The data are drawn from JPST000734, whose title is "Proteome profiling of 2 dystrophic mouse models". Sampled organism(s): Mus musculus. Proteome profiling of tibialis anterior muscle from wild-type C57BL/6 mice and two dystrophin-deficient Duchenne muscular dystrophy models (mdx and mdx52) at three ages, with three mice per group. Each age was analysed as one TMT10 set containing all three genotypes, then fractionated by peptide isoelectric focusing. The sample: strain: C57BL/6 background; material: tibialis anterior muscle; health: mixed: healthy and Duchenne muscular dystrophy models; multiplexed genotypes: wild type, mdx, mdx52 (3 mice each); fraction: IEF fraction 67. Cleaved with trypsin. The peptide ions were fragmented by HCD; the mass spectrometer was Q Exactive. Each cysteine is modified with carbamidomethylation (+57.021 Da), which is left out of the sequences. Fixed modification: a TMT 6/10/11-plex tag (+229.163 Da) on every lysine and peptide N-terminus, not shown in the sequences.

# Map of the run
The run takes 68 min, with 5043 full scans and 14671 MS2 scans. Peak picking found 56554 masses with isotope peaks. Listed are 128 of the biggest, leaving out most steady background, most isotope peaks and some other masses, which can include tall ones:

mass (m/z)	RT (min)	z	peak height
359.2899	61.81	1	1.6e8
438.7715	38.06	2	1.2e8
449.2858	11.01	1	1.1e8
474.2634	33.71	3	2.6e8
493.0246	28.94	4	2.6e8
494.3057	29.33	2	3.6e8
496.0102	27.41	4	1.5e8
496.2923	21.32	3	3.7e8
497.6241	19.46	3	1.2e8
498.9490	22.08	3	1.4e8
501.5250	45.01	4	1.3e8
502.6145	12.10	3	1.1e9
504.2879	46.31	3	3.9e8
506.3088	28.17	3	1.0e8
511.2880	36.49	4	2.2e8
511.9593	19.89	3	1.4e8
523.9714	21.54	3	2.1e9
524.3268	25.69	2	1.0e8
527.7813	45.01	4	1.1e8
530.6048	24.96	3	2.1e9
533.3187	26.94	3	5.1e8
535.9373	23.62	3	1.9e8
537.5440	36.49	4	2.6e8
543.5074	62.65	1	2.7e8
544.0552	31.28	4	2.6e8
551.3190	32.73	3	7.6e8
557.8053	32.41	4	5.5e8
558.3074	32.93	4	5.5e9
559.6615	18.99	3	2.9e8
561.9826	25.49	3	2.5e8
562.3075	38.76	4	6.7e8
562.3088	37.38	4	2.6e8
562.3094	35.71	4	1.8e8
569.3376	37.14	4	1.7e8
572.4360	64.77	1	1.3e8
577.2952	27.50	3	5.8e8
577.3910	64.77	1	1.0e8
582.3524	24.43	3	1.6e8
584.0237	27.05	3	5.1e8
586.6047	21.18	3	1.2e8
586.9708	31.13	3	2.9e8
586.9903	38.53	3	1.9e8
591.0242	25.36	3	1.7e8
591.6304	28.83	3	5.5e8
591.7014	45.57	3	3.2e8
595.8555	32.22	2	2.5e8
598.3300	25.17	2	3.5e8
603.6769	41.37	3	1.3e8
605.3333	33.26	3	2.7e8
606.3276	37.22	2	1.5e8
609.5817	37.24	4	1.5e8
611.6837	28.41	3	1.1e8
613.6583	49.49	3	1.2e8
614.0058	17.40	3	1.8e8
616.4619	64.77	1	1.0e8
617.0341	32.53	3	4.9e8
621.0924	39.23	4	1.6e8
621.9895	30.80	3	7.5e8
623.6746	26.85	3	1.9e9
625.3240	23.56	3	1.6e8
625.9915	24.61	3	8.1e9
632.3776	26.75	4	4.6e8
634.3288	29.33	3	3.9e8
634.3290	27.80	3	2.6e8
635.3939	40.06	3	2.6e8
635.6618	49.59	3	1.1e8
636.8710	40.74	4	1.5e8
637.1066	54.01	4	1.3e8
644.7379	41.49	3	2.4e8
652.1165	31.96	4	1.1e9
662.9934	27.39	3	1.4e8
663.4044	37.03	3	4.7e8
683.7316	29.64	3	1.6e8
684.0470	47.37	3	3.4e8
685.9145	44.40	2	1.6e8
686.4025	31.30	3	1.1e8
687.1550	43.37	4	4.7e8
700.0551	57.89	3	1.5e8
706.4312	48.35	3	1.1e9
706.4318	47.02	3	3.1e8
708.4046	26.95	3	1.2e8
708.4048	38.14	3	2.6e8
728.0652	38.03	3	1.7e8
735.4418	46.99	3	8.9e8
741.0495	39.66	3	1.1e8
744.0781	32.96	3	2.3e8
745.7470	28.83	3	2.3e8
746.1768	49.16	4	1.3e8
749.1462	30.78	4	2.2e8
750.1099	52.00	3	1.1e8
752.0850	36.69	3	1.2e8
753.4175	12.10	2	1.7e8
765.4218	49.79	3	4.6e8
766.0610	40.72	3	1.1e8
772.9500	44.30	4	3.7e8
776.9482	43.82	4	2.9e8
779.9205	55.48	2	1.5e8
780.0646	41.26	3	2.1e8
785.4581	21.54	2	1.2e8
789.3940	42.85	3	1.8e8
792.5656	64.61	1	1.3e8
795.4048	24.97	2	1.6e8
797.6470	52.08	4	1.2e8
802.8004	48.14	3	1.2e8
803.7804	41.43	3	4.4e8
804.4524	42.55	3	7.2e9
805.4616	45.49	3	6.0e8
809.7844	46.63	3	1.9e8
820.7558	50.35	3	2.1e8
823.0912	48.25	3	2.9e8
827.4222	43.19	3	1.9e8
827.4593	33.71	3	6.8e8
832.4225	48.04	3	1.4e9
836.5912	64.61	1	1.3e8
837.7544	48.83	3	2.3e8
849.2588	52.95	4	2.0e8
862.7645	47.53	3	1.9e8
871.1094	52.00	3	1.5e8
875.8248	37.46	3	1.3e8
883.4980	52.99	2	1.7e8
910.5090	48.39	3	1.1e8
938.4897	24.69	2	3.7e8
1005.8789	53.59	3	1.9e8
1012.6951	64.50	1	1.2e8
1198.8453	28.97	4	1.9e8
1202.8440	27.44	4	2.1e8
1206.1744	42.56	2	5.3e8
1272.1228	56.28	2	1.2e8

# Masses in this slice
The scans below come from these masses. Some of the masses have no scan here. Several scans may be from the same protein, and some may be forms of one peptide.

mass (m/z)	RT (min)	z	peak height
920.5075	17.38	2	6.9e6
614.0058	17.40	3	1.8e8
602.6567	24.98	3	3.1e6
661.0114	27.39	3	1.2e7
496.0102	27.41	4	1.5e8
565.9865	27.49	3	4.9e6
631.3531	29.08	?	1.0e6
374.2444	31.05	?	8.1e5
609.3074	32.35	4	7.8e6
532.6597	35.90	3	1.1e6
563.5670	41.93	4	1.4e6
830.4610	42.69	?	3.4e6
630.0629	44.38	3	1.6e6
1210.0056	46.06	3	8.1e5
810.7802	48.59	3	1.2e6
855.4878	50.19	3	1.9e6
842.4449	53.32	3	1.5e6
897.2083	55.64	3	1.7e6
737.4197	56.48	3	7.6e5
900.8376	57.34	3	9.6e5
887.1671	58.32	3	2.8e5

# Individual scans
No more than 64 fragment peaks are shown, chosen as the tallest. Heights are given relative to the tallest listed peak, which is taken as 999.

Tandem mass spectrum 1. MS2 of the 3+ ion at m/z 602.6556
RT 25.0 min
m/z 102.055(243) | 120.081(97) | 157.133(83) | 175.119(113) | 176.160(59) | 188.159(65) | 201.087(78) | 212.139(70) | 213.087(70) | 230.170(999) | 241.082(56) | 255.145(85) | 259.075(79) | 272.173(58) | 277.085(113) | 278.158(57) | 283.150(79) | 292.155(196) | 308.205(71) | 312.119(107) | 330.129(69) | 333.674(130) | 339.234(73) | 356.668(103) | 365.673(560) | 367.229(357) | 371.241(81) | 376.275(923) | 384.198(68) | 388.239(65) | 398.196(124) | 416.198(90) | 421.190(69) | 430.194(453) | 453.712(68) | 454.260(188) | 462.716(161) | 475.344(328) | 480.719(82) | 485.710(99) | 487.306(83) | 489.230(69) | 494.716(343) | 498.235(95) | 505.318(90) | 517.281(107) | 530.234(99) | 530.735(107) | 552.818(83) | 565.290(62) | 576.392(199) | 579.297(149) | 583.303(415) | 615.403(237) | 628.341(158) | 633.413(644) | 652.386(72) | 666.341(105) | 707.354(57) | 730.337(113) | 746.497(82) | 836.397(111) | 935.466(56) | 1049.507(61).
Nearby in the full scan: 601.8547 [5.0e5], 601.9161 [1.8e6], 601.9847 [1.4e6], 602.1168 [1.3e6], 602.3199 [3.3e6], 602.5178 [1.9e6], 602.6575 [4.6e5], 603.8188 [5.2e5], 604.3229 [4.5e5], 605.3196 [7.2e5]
Assigned peaks: {"102.055": "imm E", "201.087": "int(EA)", "230.170": "tag ion", "259.075": "int(EM[Oxidation]-H2O)", "277.085": "int(EM[Oxidation])", "283.150": "b_3-H2O++", "292.155": "b_3++", "308.205": "y_4-H2O++", "312.119": "int(EEA-H2O)", "330.129": "int(EEA)", "339.234": "a_1", "356.668": "b_4-H2O++", "365.673": "b_4++", "367.229": "b_1", "376.275": "y_1", "421.190": "b_5-H2O++", "430.194": "b_5++", "454.260": "b_2", "475.344": "y_2", "485.710": "b_6-H2O++", "494.716": "b_6++", "530.234": "b_7++", "530.735": "b_7++ iso1", "565.290": "b_3-H2O", "576.392": "y_3", "583.303": "b_3", "615.403": "y_4-H2O", "633.413": "y_4", "666.341": "b_4-CH4SO", "730.337": "b_4", "746.497": "y_5"}
Suggested sequence: HSEM[Oxidation]EEAIGTVK at M+1
Est. probability: 99%
Next best: none found
Protein: Serine/threonine-protein kinase MRCK beta (Cdc42bpb, Q7TT50)

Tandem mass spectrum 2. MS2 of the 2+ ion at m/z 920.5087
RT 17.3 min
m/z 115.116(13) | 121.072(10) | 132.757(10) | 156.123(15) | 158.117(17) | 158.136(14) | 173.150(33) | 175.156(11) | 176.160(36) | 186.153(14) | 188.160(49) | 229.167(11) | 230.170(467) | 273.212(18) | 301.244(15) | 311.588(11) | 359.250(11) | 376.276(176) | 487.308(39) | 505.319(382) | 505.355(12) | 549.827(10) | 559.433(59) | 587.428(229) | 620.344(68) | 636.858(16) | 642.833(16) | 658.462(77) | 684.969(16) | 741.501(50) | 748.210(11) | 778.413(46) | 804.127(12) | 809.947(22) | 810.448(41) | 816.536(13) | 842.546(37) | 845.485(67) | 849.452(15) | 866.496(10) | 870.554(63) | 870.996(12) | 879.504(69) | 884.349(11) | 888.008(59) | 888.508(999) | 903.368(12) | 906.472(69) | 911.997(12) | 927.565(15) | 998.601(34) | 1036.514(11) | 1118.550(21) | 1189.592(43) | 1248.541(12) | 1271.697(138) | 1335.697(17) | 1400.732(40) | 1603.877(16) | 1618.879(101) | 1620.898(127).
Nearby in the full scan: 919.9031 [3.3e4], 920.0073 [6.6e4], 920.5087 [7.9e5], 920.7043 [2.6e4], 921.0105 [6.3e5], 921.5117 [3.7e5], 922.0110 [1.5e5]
Assigned peaks: {"230.170": "tag ion", "359.250": "y_1-NH3", "376.276": "y_1", "487.308": "y_2-H2O", "505.319": "y_2", "559.433": "a_1", "587.428": "b_1", "620.344": "y_3", "658.462": "b_2", "741.501": "b_3-CH4SO", "778.413": "y_5", "849.452": "y_6", "888.508": "prec-CH4SO++", "906.472": "y_7", "911.997": "prec-NH3++", "927.565": "b_5-CH4SO", "998.601": "b_6-CH4SO", "1118.550": "y_9-CH4SO", "1189.592": "y_10-CH4SO", "1271.697": "b_9-CH4SO", "1335.697": "b_9"}
Suggested sequence: KAM[Oxidation]EGAGTDEK
Est. probability: 99%
Next best: none found
Protein: Annexin A6 (Anxa6, P14824)

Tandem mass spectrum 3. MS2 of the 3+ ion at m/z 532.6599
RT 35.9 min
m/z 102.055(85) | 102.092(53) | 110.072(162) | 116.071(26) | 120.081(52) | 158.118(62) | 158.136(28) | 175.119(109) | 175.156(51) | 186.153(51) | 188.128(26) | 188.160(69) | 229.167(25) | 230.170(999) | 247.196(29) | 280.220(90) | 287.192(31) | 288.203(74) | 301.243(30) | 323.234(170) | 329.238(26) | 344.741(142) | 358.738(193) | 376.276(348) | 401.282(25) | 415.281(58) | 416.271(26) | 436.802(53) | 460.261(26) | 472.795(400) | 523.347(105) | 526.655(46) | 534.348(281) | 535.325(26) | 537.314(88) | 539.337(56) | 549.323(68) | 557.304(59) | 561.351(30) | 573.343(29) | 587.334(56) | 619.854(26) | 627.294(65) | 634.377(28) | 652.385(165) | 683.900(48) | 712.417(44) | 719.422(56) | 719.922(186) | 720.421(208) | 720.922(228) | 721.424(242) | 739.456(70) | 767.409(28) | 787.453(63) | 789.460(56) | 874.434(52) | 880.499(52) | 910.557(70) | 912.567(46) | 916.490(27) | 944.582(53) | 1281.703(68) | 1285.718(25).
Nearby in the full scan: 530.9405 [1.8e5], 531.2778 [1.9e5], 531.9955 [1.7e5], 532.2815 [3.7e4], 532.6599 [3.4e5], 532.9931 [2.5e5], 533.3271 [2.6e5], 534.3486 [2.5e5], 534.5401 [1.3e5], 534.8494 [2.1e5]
Assigned peaks: {"102.055": "imm E", "120.081": "imm F", "230.170": "tag ion", "358.738": "b_2++", "376.276": "y_1", "415.281": "b_3++", "472.795": "b_4++", "523.347": "y_2", "526.655": "prec-H2O+++", "537.314": "b_5++", "634.377": "y_3-H2O", "652.385": "y_3", "767.409": "y_4", "880.499": "y_5", "944.582": "b_4"}
Suggested sequence: KELDEFK
Est. probability: 98%
Next best: none found
Protein: Thyroid hormone receptor interactor 11 (Trip11, B2RY51)

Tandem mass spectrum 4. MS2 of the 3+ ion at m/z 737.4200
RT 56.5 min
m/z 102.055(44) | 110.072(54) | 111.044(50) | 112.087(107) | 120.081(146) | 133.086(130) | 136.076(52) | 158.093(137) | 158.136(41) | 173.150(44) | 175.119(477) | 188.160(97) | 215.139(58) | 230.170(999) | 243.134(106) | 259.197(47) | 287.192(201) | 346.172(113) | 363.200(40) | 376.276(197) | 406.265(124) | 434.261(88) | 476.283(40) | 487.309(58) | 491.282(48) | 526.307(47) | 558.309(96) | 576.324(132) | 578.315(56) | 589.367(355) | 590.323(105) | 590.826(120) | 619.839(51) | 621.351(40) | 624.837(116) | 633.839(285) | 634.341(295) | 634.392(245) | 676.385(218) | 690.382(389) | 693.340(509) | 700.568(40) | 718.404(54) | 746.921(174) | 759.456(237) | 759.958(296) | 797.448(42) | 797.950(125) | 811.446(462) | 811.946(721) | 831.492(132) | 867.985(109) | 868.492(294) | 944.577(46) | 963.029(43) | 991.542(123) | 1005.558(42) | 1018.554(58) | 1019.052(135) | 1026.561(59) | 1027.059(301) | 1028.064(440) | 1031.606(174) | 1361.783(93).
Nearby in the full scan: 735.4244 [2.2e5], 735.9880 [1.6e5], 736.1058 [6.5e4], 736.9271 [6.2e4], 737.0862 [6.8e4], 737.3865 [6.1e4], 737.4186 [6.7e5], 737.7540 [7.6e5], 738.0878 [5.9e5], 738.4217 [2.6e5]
Assigned peaks: {"102.055": "imm E", "112.087": "imm R-NH3", "120.081": "imm F", "158.093": "y_1-NH3", "175.119": "y_1", "215.139": "int(IT)", "230.170": "tag ion", "243.134": "int(LE)", "259.197": "a_1", "287.192": "b_1", "346.172": "y_3-NH3", "363.200": "y_3", "406.265": "a_2", "434.261": "b_2", "476.283": "y_4", "487.309": "int(KE)", "491.282": "b_3", "578.315": "b_4", "589.367": "y_5", "590.323": "b_7++", "590.826": "b_7++ iso1", "624.837": "b_8-H2O++", "633.839": "b_8++", "634.341": "b_8++ iso1", "690.382": "b_9++", "693.340": "b_5", "718.404": "y_6", "746.921": "b_10++", "759.456": "y_11++", "759.958": "y_11++ iso1", "811.446": "b_11++", "811.946": "b_11++ iso1", "831.492": "y_7", "867.985": "b_12++", "944.577": "y_8", "1031.606": "y_9"}
Suggested sequence: GFGSDKESILELITSR
Est. probability: 99%
Next best: none found
Protein: Annexin A6 (Anxa6, P14824)

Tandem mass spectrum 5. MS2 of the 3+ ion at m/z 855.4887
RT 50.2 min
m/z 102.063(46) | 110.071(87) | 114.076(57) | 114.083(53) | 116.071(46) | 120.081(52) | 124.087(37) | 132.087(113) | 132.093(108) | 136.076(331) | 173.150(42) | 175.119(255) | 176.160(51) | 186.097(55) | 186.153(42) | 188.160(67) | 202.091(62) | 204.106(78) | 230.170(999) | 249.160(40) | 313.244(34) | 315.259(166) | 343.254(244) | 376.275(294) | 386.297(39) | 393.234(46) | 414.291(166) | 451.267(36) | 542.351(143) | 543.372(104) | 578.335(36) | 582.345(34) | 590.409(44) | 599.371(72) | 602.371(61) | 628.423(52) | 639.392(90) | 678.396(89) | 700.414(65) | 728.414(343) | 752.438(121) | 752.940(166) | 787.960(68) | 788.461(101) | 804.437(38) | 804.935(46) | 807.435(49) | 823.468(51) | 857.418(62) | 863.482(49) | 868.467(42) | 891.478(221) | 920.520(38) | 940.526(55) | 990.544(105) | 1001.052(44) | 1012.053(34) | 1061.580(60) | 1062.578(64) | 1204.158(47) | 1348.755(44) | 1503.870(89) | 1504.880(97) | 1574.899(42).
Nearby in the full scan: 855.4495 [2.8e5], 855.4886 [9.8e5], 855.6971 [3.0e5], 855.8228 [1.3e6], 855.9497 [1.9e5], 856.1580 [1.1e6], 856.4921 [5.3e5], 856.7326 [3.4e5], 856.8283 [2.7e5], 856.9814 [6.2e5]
Assigned peaks: {"136.076": "imm Y", "175.119": "y_1", "230.170": "tag ion", "315.259": "a_1", "343.254": "b_1", "386.297": "a_2", "414.291": "b_2", "451.267": "y_3", "542.351": "b_3", "582.345": "b_4-NH3", "599.371": "b_4", "639.392": "y_8++", "678.396": "y_5", "700.414": "a_5", "728.414": "b_5", "752.438": "y_10++", "752.940": "y_10++ iso1", "787.960": "y_11++", "788.461": "y_11++ iso1", "807.435": "y_6", "863.482": "a_6", "891.478": "b_6", "920.520": "y_7", "940.526": "int(PEKIEN)", "990.544": "b_7", "1001.052": "b_14++", "1012.053": "y_15++", "1061.580": "b_8", "1062.578": "b_8 iso1", "1503.870": "y_10", "1504.880": "y_10 iso1", "1574.899": "y_11"}
Suggested sequence: LAQGEYVAPEKIENIYIR
Est. probability: 99%
Next best: none found
Protein: Long-chain-fatty-acid--CoA ligase 6 (Acsl6, Q91WC3)

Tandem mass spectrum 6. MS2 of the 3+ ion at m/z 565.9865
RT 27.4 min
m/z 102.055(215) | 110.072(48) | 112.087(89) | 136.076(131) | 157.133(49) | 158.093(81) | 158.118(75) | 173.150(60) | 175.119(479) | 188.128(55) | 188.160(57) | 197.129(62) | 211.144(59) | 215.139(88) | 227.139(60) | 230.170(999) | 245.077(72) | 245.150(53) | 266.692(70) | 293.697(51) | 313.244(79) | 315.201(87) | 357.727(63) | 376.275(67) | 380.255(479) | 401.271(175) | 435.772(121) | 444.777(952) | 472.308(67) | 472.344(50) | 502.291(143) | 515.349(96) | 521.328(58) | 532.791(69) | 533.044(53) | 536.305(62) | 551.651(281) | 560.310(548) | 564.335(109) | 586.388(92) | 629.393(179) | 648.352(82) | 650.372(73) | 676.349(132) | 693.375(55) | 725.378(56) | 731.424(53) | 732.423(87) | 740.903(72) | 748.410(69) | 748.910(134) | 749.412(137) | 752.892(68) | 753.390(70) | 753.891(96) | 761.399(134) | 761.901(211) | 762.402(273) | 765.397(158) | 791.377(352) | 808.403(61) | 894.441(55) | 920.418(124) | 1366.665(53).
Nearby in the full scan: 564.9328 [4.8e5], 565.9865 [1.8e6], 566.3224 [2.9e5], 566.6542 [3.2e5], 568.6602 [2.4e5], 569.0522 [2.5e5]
Assigned peaks: {"102.055": "imm E", "112.087": "imm R-NH3", "136.076": "imm Y", "158.093": "y_1-NH3", "175.119": "y_1", "230.170": "tag ion", "266.692": "y_2++", "515.349": "y_2-NH3", "560.310": "prec-NH3+++", "629.393": "y_3-H2O", "650.372": "a_3", "752.892": "b_8-NH3++", "753.390": "b_8-NH3++ iso1", "753.891": "b_8-NH3++ iso2"}
Suggested sequence: RYEEEIN[Deamidated]KR
Est. probability: 65%
Next best: RYEEEINKR at M+1 (confidence 5%)
Protein: Keratin, type II cytoskeletal 73 (Krt73, Q6NXH9) (or a close relative), a common contaminant, if the peptide is right

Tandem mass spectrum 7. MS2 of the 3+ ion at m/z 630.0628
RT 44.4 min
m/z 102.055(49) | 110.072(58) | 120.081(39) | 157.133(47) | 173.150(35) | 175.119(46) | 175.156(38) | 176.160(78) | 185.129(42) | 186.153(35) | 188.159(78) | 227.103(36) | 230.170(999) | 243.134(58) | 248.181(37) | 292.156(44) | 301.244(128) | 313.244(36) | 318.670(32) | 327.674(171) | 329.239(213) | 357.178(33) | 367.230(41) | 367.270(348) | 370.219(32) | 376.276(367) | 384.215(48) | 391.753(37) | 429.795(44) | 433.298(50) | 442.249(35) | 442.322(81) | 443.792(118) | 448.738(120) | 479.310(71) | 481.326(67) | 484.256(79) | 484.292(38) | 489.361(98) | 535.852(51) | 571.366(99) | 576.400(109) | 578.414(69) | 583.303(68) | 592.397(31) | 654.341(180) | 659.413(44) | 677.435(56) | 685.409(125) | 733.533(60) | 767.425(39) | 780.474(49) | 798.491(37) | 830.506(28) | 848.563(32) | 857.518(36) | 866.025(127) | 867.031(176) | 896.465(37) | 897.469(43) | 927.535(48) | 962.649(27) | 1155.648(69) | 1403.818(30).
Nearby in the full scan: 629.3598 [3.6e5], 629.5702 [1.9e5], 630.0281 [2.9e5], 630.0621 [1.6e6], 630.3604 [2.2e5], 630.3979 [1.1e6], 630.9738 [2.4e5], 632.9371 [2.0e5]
Assigned peaks: {"102.055": "imm E", "230.170": "tag ion", "301.244": "a_1", "329.239": "b_1", "357.178": "int(LEN)", "367.270": "y_2++", "376.276": "y_1", "442.322": "b_2", "481.326": "y_4++", "571.366": "b_3", "659.413": "y_7++", "685.409": "b_4", "733.533": "y_2", "780.474": "y_9++", "798.491": "b_5", "848.563": "y_3", "927.535": "b_6", "1155.648": "b_8"}
Suggested sequence: VLENIELN[Deamidated]KK
Est. probability: 99%
Next best: none found
Protein: Eukaryotic translation initiation factor 3 subunit L (Eif3l, Q8QZY1)

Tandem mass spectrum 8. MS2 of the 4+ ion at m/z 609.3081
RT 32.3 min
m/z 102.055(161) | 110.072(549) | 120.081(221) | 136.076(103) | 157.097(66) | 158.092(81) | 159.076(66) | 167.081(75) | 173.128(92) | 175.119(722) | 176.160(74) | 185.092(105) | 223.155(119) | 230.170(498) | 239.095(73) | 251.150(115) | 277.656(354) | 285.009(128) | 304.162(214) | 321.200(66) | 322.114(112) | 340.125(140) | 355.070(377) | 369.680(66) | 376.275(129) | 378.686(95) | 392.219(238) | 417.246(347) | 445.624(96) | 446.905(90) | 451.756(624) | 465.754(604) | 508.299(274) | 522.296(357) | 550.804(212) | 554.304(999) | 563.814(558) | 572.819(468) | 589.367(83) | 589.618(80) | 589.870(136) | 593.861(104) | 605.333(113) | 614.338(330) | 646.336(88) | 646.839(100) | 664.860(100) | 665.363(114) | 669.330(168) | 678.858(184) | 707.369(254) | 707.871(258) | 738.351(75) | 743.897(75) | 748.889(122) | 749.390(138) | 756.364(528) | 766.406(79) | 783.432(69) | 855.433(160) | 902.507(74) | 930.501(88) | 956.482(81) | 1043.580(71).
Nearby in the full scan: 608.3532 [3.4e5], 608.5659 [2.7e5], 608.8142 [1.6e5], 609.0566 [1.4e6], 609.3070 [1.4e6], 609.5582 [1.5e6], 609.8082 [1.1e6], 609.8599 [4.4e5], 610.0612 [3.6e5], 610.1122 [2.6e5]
Assigned peaks: {"102.055": "imm E", "110.072": "imm H", "120.081": "imm F", "158.092": "y_1-NH3", "159.076": "int(GT)", "175.119": "y_1", "223.155": "int(HI-CO)", "230.170": "tag ion", "251.150": "int(HI)", "277.656": "y_4++", "304.162": "y_2", "322.114": "int(SDH-H2O)", "340.125": "int(SDH)", "369.680": "y_6-H2O++", "378.686": "y_6++", "392.219": "b_5++", "417.246": "y_3", "465.754": "b_6++", "522.296": "b_7++", "554.304": "y_4", "563.814": "b_8-H2O++", "572.819": "b_8++", "646.336": "b_9++", "646.839": "b_9++ iso1", "669.330": "y_5", "738.351": "y_6-H2O", "756.364": "y_6", "766.406": "b_5-NH3", "783.432": "b_5", "855.433": "y_7", "902.507": "a_6", "930.501": "b_6", "956.482": "y_8", "1043.580": "b_7"}
Suggested sequence: REGPNFITM[Oxidation]EGTVSDHIER at M+1
Est. probability: 99%
Next best: none found
Protein: Phosphorylase b kinase regulatory subunit beta (Phkb, Q7TSH2)

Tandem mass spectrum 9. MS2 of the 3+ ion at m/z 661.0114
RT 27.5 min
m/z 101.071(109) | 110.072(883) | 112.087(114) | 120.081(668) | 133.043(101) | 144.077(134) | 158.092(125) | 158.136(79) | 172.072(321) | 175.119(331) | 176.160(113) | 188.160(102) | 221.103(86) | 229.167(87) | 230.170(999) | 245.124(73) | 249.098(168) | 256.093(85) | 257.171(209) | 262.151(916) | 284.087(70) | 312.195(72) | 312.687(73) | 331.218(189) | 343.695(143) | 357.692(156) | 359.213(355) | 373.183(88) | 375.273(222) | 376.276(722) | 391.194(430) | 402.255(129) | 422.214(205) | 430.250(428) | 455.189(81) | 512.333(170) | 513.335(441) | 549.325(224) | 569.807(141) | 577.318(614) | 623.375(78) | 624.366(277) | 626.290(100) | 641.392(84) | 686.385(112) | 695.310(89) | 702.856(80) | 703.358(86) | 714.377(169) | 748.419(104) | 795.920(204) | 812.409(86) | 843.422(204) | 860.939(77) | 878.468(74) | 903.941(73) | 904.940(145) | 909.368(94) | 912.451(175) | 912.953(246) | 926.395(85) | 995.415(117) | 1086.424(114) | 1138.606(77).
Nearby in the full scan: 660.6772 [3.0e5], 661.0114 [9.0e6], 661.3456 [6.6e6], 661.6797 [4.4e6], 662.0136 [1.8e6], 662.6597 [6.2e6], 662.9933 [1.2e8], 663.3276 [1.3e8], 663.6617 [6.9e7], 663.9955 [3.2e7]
Assigned peaks: {"101.071": "imm Q", "110.072": "imm H", "112.087": "imm R-NH3", "120.081": "imm F", "158.092": "y_1-NH3", "175.119": "y_1", "230.170": "tag ion", "245.124": "y_2-NH3", "262.151": "y_2", "331.218": "a_1", "357.692": "b_4++", "359.213": "b_1", "373.183": "y_3-H2O", "391.194": "y_3", "402.255": "a_2", "422.214": "b_5++", "430.250": "b_2", "549.325": "a_3", "569.807": "y_7++", "577.318": "b_3", "686.385": "a_4", "702.856": "y_9++", "703.358": "y_9++ iso1", "714.377": "b_4", "748.419": "int(FQKD)", "795.920": "b_9++", "843.422": "b_5", "1138.606": "y_7"}
Suggested sequence: EAFHEFQKDESR
Est. probability: 99%
Next best: none found
Protein: Phosphorylase b kinase regulatory subunit beta (Phkb, Q7TSH2)

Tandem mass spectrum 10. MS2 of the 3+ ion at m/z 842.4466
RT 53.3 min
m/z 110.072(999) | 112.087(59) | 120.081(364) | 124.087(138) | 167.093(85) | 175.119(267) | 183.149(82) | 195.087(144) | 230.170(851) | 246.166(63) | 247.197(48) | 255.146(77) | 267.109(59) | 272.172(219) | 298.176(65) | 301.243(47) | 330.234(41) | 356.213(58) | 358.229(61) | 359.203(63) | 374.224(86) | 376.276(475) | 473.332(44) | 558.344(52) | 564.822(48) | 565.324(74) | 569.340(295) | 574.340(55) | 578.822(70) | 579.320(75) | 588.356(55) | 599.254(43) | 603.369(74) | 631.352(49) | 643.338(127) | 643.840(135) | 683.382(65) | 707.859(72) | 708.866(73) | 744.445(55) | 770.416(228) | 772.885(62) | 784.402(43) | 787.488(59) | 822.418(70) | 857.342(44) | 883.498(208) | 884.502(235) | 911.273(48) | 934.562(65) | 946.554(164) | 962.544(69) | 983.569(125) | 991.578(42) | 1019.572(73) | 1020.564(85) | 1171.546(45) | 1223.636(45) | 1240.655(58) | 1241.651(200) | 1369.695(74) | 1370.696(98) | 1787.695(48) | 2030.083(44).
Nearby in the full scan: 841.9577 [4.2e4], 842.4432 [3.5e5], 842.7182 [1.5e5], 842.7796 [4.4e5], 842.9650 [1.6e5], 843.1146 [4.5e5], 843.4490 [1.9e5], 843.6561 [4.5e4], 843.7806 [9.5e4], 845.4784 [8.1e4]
Assigned peaks: none
Suggested sequence: unassigned

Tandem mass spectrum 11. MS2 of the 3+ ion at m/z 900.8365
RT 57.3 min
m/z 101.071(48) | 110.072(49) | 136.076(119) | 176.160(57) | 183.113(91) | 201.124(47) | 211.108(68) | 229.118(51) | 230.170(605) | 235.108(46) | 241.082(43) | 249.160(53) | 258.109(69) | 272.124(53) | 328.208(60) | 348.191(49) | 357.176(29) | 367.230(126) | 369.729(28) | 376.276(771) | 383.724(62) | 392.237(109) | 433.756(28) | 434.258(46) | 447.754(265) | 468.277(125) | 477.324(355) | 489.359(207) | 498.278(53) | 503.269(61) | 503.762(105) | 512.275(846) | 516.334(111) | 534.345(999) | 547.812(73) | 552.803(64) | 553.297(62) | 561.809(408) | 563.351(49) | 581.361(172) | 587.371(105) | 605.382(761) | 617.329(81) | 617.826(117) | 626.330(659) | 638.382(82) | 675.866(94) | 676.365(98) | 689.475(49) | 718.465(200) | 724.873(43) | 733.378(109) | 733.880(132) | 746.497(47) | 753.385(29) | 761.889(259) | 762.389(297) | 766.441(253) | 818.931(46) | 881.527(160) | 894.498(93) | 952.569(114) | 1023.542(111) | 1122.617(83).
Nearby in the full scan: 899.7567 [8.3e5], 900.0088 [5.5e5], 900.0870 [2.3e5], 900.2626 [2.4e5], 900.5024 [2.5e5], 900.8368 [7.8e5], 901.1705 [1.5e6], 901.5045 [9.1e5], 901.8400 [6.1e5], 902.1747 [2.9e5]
Assigned peaks: {"101.071": "imm Q", "110.072": "imm H", "136.076": "imm Y", "201.124": "int(EV-CO)", "211.108": "int(EV-H2O)", "229.118": "int(EV)", "230.170": "tag ion", "235.108": "int(AY)", "258.109": "int(QE)", "272.124": "int(VDG)", "348.191": "int(IAY)", "357.176": "int(QEV)", "367.230": "b_1", "376.276": "y_1", "383.724": "b_5++", "447.754": "b_6++", "468.277": "b_2", "477.324": "y_2", "503.269": "b_7-H2O++", "503.762": "b_7-NH3++", "512.275": "b_7++", "516.334": "y_3-H2O", "534.345": "y_3", "552.803": "b_8-H2O++", "553.297": "b_8-NH3++", "561.809": "b_8++", "563.351": "b_3-H2O", "581.361": "b_3", "587.371": "y_4-H2O", "605.382": "y_4", "617.329": "b_9-H2O++", "617.826": "b_9-H2O++ iso1", "626.330": "b_9++", "638.382": "b_4", "675.866": "b_10++", "676.365": "b_10++ iso1", "718.465": "y_5", "733.378": "b_11++", "733.880": "b_11++ iso1", "761.889": "b_12++", "762.389": "b_12++ iso1", "766.441": "b_5", "881.527": "y_6", "894.498": "b_6", "952.569": "y_7", "1023.542": "b_7", "1122.617": "b_8"}
Suggested sequence: HTLGQQEVEVDGLIAYIAGTK
Est. probability: 99%
Next best: none found
Protein: N-acetylglucosamine-6-phosphate deacetylase (Amdhd2, Q8JZV7)

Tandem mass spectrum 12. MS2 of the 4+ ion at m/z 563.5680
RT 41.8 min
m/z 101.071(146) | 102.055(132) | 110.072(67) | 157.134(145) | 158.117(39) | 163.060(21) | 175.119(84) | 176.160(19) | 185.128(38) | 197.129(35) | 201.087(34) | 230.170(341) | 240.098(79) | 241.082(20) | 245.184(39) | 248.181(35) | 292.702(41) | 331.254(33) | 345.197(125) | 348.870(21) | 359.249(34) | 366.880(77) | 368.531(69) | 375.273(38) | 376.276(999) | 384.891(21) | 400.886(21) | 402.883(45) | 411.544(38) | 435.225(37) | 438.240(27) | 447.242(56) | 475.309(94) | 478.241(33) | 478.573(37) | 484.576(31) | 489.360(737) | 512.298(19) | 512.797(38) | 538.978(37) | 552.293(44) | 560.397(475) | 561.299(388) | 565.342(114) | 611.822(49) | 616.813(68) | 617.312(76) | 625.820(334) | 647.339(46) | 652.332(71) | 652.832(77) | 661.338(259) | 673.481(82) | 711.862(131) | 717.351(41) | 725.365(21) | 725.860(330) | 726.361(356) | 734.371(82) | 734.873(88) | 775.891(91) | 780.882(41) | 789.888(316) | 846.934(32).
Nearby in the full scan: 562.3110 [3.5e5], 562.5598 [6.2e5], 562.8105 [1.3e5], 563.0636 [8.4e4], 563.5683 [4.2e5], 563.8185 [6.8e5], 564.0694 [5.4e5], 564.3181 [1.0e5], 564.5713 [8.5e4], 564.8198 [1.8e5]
Assigned peaks: {"101.071": "imm Q", "102.055": "imm E", "157.134": "int(LA-CO)", "185.128": "int(LA)", "201.087": "int(EA)", "230.170": "tag ion", "245.184": "y_2++", "345.197": "b_1", "359.249": "y_1-NH3", "376.276": "y_1", "489.360": "y_2", "552.293": "b_7-H2O++", "560.397": "y_3", "561.299": "b_7++", "616.813": "b_8-H2O++", "617.312": "b_8-NH3++", "625.820": "b_8++", "652.332": "b_9-H2O++", "652.832": "b_9-NH3++", "661.338": "b_9++", "673.481": "y_4", "717.351": "b_10-NH3++", "725.860": "b_10++", "726.361": "b_10++ iso1", "780.882": "b_11-H2O++", "789.888": "b_11++"}
Suggested sequence: DLQLRLDEAEQLALK plus a potassium ion in place of a proton (+37.956 Da), site not determined
Est. probability: 90%
Next best: none found
Protein: Myosin-2 (Myh2, G3UW82)

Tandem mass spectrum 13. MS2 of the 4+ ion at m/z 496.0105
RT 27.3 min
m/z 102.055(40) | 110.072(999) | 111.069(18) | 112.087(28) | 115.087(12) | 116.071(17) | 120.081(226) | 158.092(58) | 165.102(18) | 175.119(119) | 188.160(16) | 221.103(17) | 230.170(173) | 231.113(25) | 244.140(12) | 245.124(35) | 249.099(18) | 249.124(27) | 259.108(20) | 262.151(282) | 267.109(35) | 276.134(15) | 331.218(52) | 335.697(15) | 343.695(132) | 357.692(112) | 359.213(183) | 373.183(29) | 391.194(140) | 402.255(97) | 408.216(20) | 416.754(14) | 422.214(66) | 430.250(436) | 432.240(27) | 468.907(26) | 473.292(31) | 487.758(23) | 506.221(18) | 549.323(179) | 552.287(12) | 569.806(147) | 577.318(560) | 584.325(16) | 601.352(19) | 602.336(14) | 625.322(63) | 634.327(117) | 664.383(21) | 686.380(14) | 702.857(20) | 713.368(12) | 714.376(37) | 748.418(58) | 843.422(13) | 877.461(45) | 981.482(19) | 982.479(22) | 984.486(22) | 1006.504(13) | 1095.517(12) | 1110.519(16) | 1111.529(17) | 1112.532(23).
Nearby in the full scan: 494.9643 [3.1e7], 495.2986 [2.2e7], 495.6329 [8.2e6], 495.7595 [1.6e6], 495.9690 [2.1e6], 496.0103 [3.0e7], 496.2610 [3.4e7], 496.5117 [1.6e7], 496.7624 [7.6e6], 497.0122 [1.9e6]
Same neutral mass as scan 9, in a different charge state and at about the same time. Recurring here: that scan's b_4++, b_5, b_5++, y_1, y_2, y_3, y_7++ and y_9++.
Assigned peaks: {"102.055": "imm E", "110.072": "imm H", "112.087": "imm R-NH3", "120.081": "imm F", "158.092": "y_1-NH3", "175.119": "y_1", "230.170": "tag ion", "244.140": "y_2-H2O", "245.124": "y_2-NH3", "249.099": "int(HE-H2O)", "262.151": "y_2", "267.109": "int(HE)", "276.134": "int(FQ)", "331.218": "a_1", "357.692": "b_4++", "359.213": "b_1", "373.183": "y_3-H2O", "391.194": "y_3", "402.255": "a_2", "422.214": "b_5++", "430.250": "b_2", "432.240": "y_5++", "468.907": "y_9+++", "473.292": "int(KD)", "487.758": "y_6-NH3++", "506.221": "y_4", "549.323": "a_3", "569.806": "y_7++", "577.318": "b_3", "584.325": "int(KDE-H2O)", "601.352": "int(QKD)", "602.336": "int(KDE)", "625.322": "y_8-H2O++", "634.327": "y_8++", "686.380": "a_4", "702.857": "y_9++", "714.376": "b_4", "748.418": "int(FQKD)", "843.422": "b_5"}
Suggested sequence: EAFHEFQKDESR
Est. probability: 99%
Next best: none found
Protein: Phosphorylase b kinase regulatory subunit beta (Phkb, Q7TSH2)

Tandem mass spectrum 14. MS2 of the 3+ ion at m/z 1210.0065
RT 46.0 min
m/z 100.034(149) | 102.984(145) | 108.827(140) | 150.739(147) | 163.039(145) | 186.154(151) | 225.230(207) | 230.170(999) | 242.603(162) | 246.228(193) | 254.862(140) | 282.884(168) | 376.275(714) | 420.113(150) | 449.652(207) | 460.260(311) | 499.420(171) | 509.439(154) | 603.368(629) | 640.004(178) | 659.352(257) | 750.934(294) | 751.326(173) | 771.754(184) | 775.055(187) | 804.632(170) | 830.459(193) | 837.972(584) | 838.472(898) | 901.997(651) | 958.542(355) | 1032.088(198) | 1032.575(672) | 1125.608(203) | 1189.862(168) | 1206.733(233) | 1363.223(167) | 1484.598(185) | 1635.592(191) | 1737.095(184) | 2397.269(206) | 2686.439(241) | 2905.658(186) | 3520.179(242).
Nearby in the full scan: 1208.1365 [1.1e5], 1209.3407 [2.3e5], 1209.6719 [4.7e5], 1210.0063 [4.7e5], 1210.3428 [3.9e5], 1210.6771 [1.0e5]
Assigned peaks: {"230.170": "tag ion", "376.275": "y_1", "460.260": "b_2", "603.368": "y_6++", "659.352": "b_5", "830.459": "int(PPKYD)", "837.972": "b_12++", "838.472": "b_12++ iso1", "901.997": "b_13++", "958.542": "b_14++", "1032.575": "y_21+++"}
Suggested sequence: TEAGATLTVKEDQIFPM[Oxidation]NPPKYDK at M+2
Est. probability: 75%
Next best: TEAGATLTVKEDQIFP[Oxidation]MNPPKYDK at M+2 (confidence 10%)
Protein: Myosin-2 (Myh2, G3UW82)

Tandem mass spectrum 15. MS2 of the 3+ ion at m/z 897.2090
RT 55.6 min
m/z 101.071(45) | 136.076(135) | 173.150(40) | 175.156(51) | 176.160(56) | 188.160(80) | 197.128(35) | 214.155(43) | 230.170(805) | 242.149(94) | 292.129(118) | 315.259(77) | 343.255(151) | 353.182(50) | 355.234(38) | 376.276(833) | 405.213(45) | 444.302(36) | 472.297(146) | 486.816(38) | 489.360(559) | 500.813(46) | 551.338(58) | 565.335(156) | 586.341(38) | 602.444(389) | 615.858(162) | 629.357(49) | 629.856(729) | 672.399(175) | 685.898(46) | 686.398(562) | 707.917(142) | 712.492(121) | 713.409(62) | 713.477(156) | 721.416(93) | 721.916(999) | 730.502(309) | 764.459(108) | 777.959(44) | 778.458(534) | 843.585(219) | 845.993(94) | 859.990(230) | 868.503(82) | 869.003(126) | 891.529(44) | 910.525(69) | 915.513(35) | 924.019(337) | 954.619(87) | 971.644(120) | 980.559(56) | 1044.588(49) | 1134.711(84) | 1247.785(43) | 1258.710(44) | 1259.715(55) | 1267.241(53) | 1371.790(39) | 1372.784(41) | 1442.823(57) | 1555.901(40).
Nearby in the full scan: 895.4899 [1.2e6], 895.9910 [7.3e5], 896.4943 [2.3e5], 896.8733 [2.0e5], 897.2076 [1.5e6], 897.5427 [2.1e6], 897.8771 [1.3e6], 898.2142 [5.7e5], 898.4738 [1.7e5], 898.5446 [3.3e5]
Assigned peaks: {"101.071": "imm Q", "136.076": "imm Y", "214.155": "int(QI-CO)", "230.170": "tag ion", "242.149": "int(QI)", "292.129": "int(YQ)", "315.259": "a_1", "343.255": "b_1", "355.234": "int(IQL)", "376.276": "y_1", "405.213": "int(LYQ)", "444.302": "a_2", "472.297": "b_2", "489.360": "y_2", "500.813": "b_5++", "565.335": "b_6++", "586.341": "b_3", "602.444": "y_3", "629.856": "b_7++", "686.398": "b_8++", "712.492": "y_4-H2O", "713.409": "b_9-NH3++", "713.477": "y_4-NH3", "721.916": "b_9++", "730.502": "y_4", "778.458": "b_10++", "843.585": "y_5", "859.990": "b_11++", "891.529": "prec-NH3+++", "915.513": "b_12-NH3++", "924.019": "b_12++", "954.619": "y_6-NH3", "971.644": "y_6", "980.559": "b_13++", "1044.588": "b_14++", "1134.711": "y_7", "1247.785": "y_8", "1258.710": "b_7", "1259.715": "b_7 iso1", "1371.790": "b_8", "1372.784": "b_8 iso1", "1442.823": "b_9", "1555.901": "b_10"}
Suggested sequence: LENGKEELALYQIQLLK
Est. probability: 99%
Next best: none found
Protein: Bifunctional coenzyme A synthase (Coasy, Q9DBL7)

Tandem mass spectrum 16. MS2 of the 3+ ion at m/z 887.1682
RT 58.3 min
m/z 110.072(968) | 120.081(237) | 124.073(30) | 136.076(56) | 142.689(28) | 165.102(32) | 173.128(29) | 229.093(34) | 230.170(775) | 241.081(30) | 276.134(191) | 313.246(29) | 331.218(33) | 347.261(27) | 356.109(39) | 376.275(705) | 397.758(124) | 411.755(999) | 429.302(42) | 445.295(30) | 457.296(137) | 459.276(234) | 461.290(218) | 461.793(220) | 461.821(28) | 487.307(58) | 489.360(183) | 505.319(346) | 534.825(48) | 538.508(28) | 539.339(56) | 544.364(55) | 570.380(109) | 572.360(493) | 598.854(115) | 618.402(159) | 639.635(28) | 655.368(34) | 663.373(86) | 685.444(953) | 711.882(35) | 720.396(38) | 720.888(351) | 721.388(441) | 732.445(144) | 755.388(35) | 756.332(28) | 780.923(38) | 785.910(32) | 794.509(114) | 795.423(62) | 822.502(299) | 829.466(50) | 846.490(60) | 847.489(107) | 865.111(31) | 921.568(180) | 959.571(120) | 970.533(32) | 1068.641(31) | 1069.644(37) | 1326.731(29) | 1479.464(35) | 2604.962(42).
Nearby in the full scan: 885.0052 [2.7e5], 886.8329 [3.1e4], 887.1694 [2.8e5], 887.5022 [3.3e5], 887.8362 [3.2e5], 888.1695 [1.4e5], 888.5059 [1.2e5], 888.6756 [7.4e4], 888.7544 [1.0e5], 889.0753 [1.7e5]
Assigned peaks: {"110.072": "imm H", "120.081": "imm F", "229.093": "int(NN)", "230.170": "tag ion", "276.134": "int(FQ)", "331.218": "b_1", "376.275": "y_1", "411.755": "b_5++", "459.276": "b_2", "461.290": "b_6++", "461.793": "b_6++ iso1", "487.307": "y_2-H2O", "505.319": "y_2", "534.825": "b_7++", "544.364": "a_3", "572.360": "b_3", "598.854": "b_8++", "618.402": "y_3", "663.373": "b_9++", "685.444": "b_4", "711.882": "b_10-H2O++", "720.888": "b_10++", "721.388": "b_10++ iso1", "732.445": "y_4", "785.910": "b_11-NH3++", "794.509": "a_5", "822.502": "b_5", "829.466": "y_5-NH3", "846.490": "y_5", "921.568": "b_6", "959.571": "y_6", "1068.641": "b_7", "1069.644": "b_7 iso1"}
Suggested sequence: TQLLHVFQEDFILNNLEK
Est. probability: 99%
Next best: none found
Protein: DmX-like protein 1 (Dmxl1, Q6PNC0)

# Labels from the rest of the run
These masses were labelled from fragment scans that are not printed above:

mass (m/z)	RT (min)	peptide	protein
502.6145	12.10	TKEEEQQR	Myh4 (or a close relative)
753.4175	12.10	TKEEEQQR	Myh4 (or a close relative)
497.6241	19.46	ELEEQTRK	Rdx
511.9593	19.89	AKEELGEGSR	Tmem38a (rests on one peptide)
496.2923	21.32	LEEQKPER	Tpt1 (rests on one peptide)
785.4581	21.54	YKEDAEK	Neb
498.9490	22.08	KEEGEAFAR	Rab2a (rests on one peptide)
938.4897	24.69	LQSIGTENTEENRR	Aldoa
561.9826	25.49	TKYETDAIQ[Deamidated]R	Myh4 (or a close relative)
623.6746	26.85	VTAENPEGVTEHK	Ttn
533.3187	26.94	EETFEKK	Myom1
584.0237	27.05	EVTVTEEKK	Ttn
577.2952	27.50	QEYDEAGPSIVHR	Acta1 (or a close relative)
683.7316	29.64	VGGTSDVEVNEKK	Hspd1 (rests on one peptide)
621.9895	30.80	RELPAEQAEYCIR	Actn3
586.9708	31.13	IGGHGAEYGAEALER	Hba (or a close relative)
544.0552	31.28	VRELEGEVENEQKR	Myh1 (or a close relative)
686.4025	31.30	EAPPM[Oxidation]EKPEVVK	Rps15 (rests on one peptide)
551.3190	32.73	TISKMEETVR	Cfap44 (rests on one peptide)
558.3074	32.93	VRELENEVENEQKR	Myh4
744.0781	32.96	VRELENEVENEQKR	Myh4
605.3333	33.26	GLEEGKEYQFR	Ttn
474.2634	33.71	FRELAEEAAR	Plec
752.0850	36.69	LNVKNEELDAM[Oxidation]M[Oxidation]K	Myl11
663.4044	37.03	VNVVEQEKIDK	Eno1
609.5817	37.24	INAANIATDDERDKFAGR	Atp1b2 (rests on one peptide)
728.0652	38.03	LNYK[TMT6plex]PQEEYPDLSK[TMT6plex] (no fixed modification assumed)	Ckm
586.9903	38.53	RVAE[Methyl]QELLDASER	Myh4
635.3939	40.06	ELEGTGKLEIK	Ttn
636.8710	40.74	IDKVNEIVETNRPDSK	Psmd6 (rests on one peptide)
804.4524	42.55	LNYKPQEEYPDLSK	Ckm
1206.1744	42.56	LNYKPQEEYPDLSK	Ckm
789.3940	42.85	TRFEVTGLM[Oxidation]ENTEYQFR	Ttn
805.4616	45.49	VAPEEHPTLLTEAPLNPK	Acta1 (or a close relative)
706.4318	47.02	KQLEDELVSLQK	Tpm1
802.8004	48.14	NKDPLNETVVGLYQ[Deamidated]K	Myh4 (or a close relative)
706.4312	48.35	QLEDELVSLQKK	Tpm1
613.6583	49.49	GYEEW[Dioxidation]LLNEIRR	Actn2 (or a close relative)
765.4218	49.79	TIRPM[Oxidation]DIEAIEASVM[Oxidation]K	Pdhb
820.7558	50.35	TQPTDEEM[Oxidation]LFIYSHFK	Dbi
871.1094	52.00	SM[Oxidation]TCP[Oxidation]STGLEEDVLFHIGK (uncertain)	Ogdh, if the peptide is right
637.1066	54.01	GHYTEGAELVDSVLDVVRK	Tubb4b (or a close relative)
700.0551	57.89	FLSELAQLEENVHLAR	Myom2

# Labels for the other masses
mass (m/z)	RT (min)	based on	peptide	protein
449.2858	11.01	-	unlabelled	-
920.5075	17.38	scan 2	KAM[Oxidation]EGAGTDEK	Anxa6
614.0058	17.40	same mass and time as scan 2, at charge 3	KAM[Oxidation]EGAGTDEK	Anxa6
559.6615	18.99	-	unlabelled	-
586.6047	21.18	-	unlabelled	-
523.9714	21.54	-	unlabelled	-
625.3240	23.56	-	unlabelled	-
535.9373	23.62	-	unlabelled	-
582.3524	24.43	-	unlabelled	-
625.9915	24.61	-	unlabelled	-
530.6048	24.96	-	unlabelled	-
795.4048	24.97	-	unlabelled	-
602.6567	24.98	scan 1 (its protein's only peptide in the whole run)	HSEM[Oxidation]EEAIGTVK at M+1	Cdc42bpb (rests on one peptide)
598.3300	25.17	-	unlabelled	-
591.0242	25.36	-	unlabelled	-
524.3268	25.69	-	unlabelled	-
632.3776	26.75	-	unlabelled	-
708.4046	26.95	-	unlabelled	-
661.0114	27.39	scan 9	EAFHEFQKDESR	Phkb
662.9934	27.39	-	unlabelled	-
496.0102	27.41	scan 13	EAFHEFQKDESR	Phkb
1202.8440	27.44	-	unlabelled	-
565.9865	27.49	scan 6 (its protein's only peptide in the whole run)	RYEEEIN[Deamidated]KR (uncertain)	Krt73 (or a close relative), a contaminant, if the peptide is right (rests on one peptide)
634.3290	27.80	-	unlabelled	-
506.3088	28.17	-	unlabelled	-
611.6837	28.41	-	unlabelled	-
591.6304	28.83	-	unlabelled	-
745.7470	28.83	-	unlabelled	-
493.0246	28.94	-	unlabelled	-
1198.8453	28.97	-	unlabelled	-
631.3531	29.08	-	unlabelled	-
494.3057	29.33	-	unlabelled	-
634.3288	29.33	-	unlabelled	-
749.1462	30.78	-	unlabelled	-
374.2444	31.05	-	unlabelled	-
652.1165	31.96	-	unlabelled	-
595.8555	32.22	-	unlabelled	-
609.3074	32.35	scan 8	REGPNFITM[Oxidation]EGTVSDHIER at M+1	Phkb
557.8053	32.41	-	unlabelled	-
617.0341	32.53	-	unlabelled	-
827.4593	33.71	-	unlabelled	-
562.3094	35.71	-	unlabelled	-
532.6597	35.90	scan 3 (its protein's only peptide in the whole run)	KELDEFK	Trip11 (rests on one peptide)
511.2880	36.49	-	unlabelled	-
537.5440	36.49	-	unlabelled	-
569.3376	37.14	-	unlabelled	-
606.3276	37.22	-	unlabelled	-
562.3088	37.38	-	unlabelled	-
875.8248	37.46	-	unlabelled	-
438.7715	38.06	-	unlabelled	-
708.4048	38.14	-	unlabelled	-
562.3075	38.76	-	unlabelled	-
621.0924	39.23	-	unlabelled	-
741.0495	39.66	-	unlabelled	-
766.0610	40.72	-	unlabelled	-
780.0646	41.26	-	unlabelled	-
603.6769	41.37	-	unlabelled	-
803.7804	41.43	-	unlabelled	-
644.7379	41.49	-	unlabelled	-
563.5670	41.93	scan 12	DLQLRLDEAEQLALK, carrying a potassium ion in place of a proton (+37.956 Da) at an undetermined site	Myh2
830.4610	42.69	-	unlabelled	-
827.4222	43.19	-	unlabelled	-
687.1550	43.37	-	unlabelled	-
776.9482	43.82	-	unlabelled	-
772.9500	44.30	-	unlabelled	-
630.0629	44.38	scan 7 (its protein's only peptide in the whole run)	VLENIELN[Deamidated]KK	Eif3l (rests on one peptide)
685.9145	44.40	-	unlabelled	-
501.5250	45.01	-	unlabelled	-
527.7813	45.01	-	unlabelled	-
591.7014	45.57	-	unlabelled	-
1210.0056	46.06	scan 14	TEAGATLTVKEDQIFPM[Oxidation]NPPKYDK at M+2 (site uncertain)	Myh2
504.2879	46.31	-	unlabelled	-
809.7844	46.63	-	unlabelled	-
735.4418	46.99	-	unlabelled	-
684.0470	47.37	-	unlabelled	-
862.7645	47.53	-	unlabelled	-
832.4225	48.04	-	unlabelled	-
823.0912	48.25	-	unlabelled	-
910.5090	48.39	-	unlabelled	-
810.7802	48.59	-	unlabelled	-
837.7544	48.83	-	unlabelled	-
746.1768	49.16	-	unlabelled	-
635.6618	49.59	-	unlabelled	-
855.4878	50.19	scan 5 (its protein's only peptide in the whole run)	LAQGEYVAPEKIENIYIR	Acsl6 (rests on one peptide)
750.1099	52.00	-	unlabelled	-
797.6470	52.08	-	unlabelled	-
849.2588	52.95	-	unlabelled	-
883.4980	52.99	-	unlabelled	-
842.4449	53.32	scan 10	unlabelled	-
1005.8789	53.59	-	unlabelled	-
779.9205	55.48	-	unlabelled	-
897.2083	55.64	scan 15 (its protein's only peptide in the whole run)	LENGKEELALYQIQLLK	Coasy (rests on one peptide)
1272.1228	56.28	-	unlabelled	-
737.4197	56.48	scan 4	GFGSDKESILELITSR	Anxa6
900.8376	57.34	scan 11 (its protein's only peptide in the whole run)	HTLGQQEVEVDGLIAYIAGTK	Amdhd2 (rests on one peptide)
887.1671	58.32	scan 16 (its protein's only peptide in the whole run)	TQLLHVFQEDFILNNLEK	Dmxl1 (rests on one peptide)
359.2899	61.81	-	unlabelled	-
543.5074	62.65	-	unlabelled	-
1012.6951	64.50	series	probably a PEG-type polymer or detergent, one of a series 44.026 Da apart in neutral mass	-
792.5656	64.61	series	probably a PEG-type polymer or detergent, one of a series 44.026 Da apart in neutral mass	-
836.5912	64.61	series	probably a PEG-type polymer or detergent, one of a series 44.026 Da apart in neutral mass	-
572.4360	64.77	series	probably a PEG-type polymer or detergent, one of a series 44.026 Da apart in neutral mass	-
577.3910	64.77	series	probably a PEG-type polymer or detergent, one of a series 44.026 Da apart in neutral mass	-
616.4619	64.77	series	probably a PEG-type polymer or detergent, one of a series 44.026 Da apart in neutral mass	-

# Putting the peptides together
- Scans 2 and 4: 2 peptides of Annexin A6 (Anxa6, P14824). These scans cover residues 35-50 and 446-456 of its 673 residues.
- Scans 8, 9 and 13: 2 peptides of Phosphorylase b kinase regulatory subunit beta (Phkb, Q7TSH2). These scans cover residues 742-760 and 1022-1033 of its 1085 residues.
- Scans 12 and 14: 2 peptides of Myosin-2 (Myh2, G3UW82). These scans cover residues 64-87 and 1799-1813 of its 1942 residues.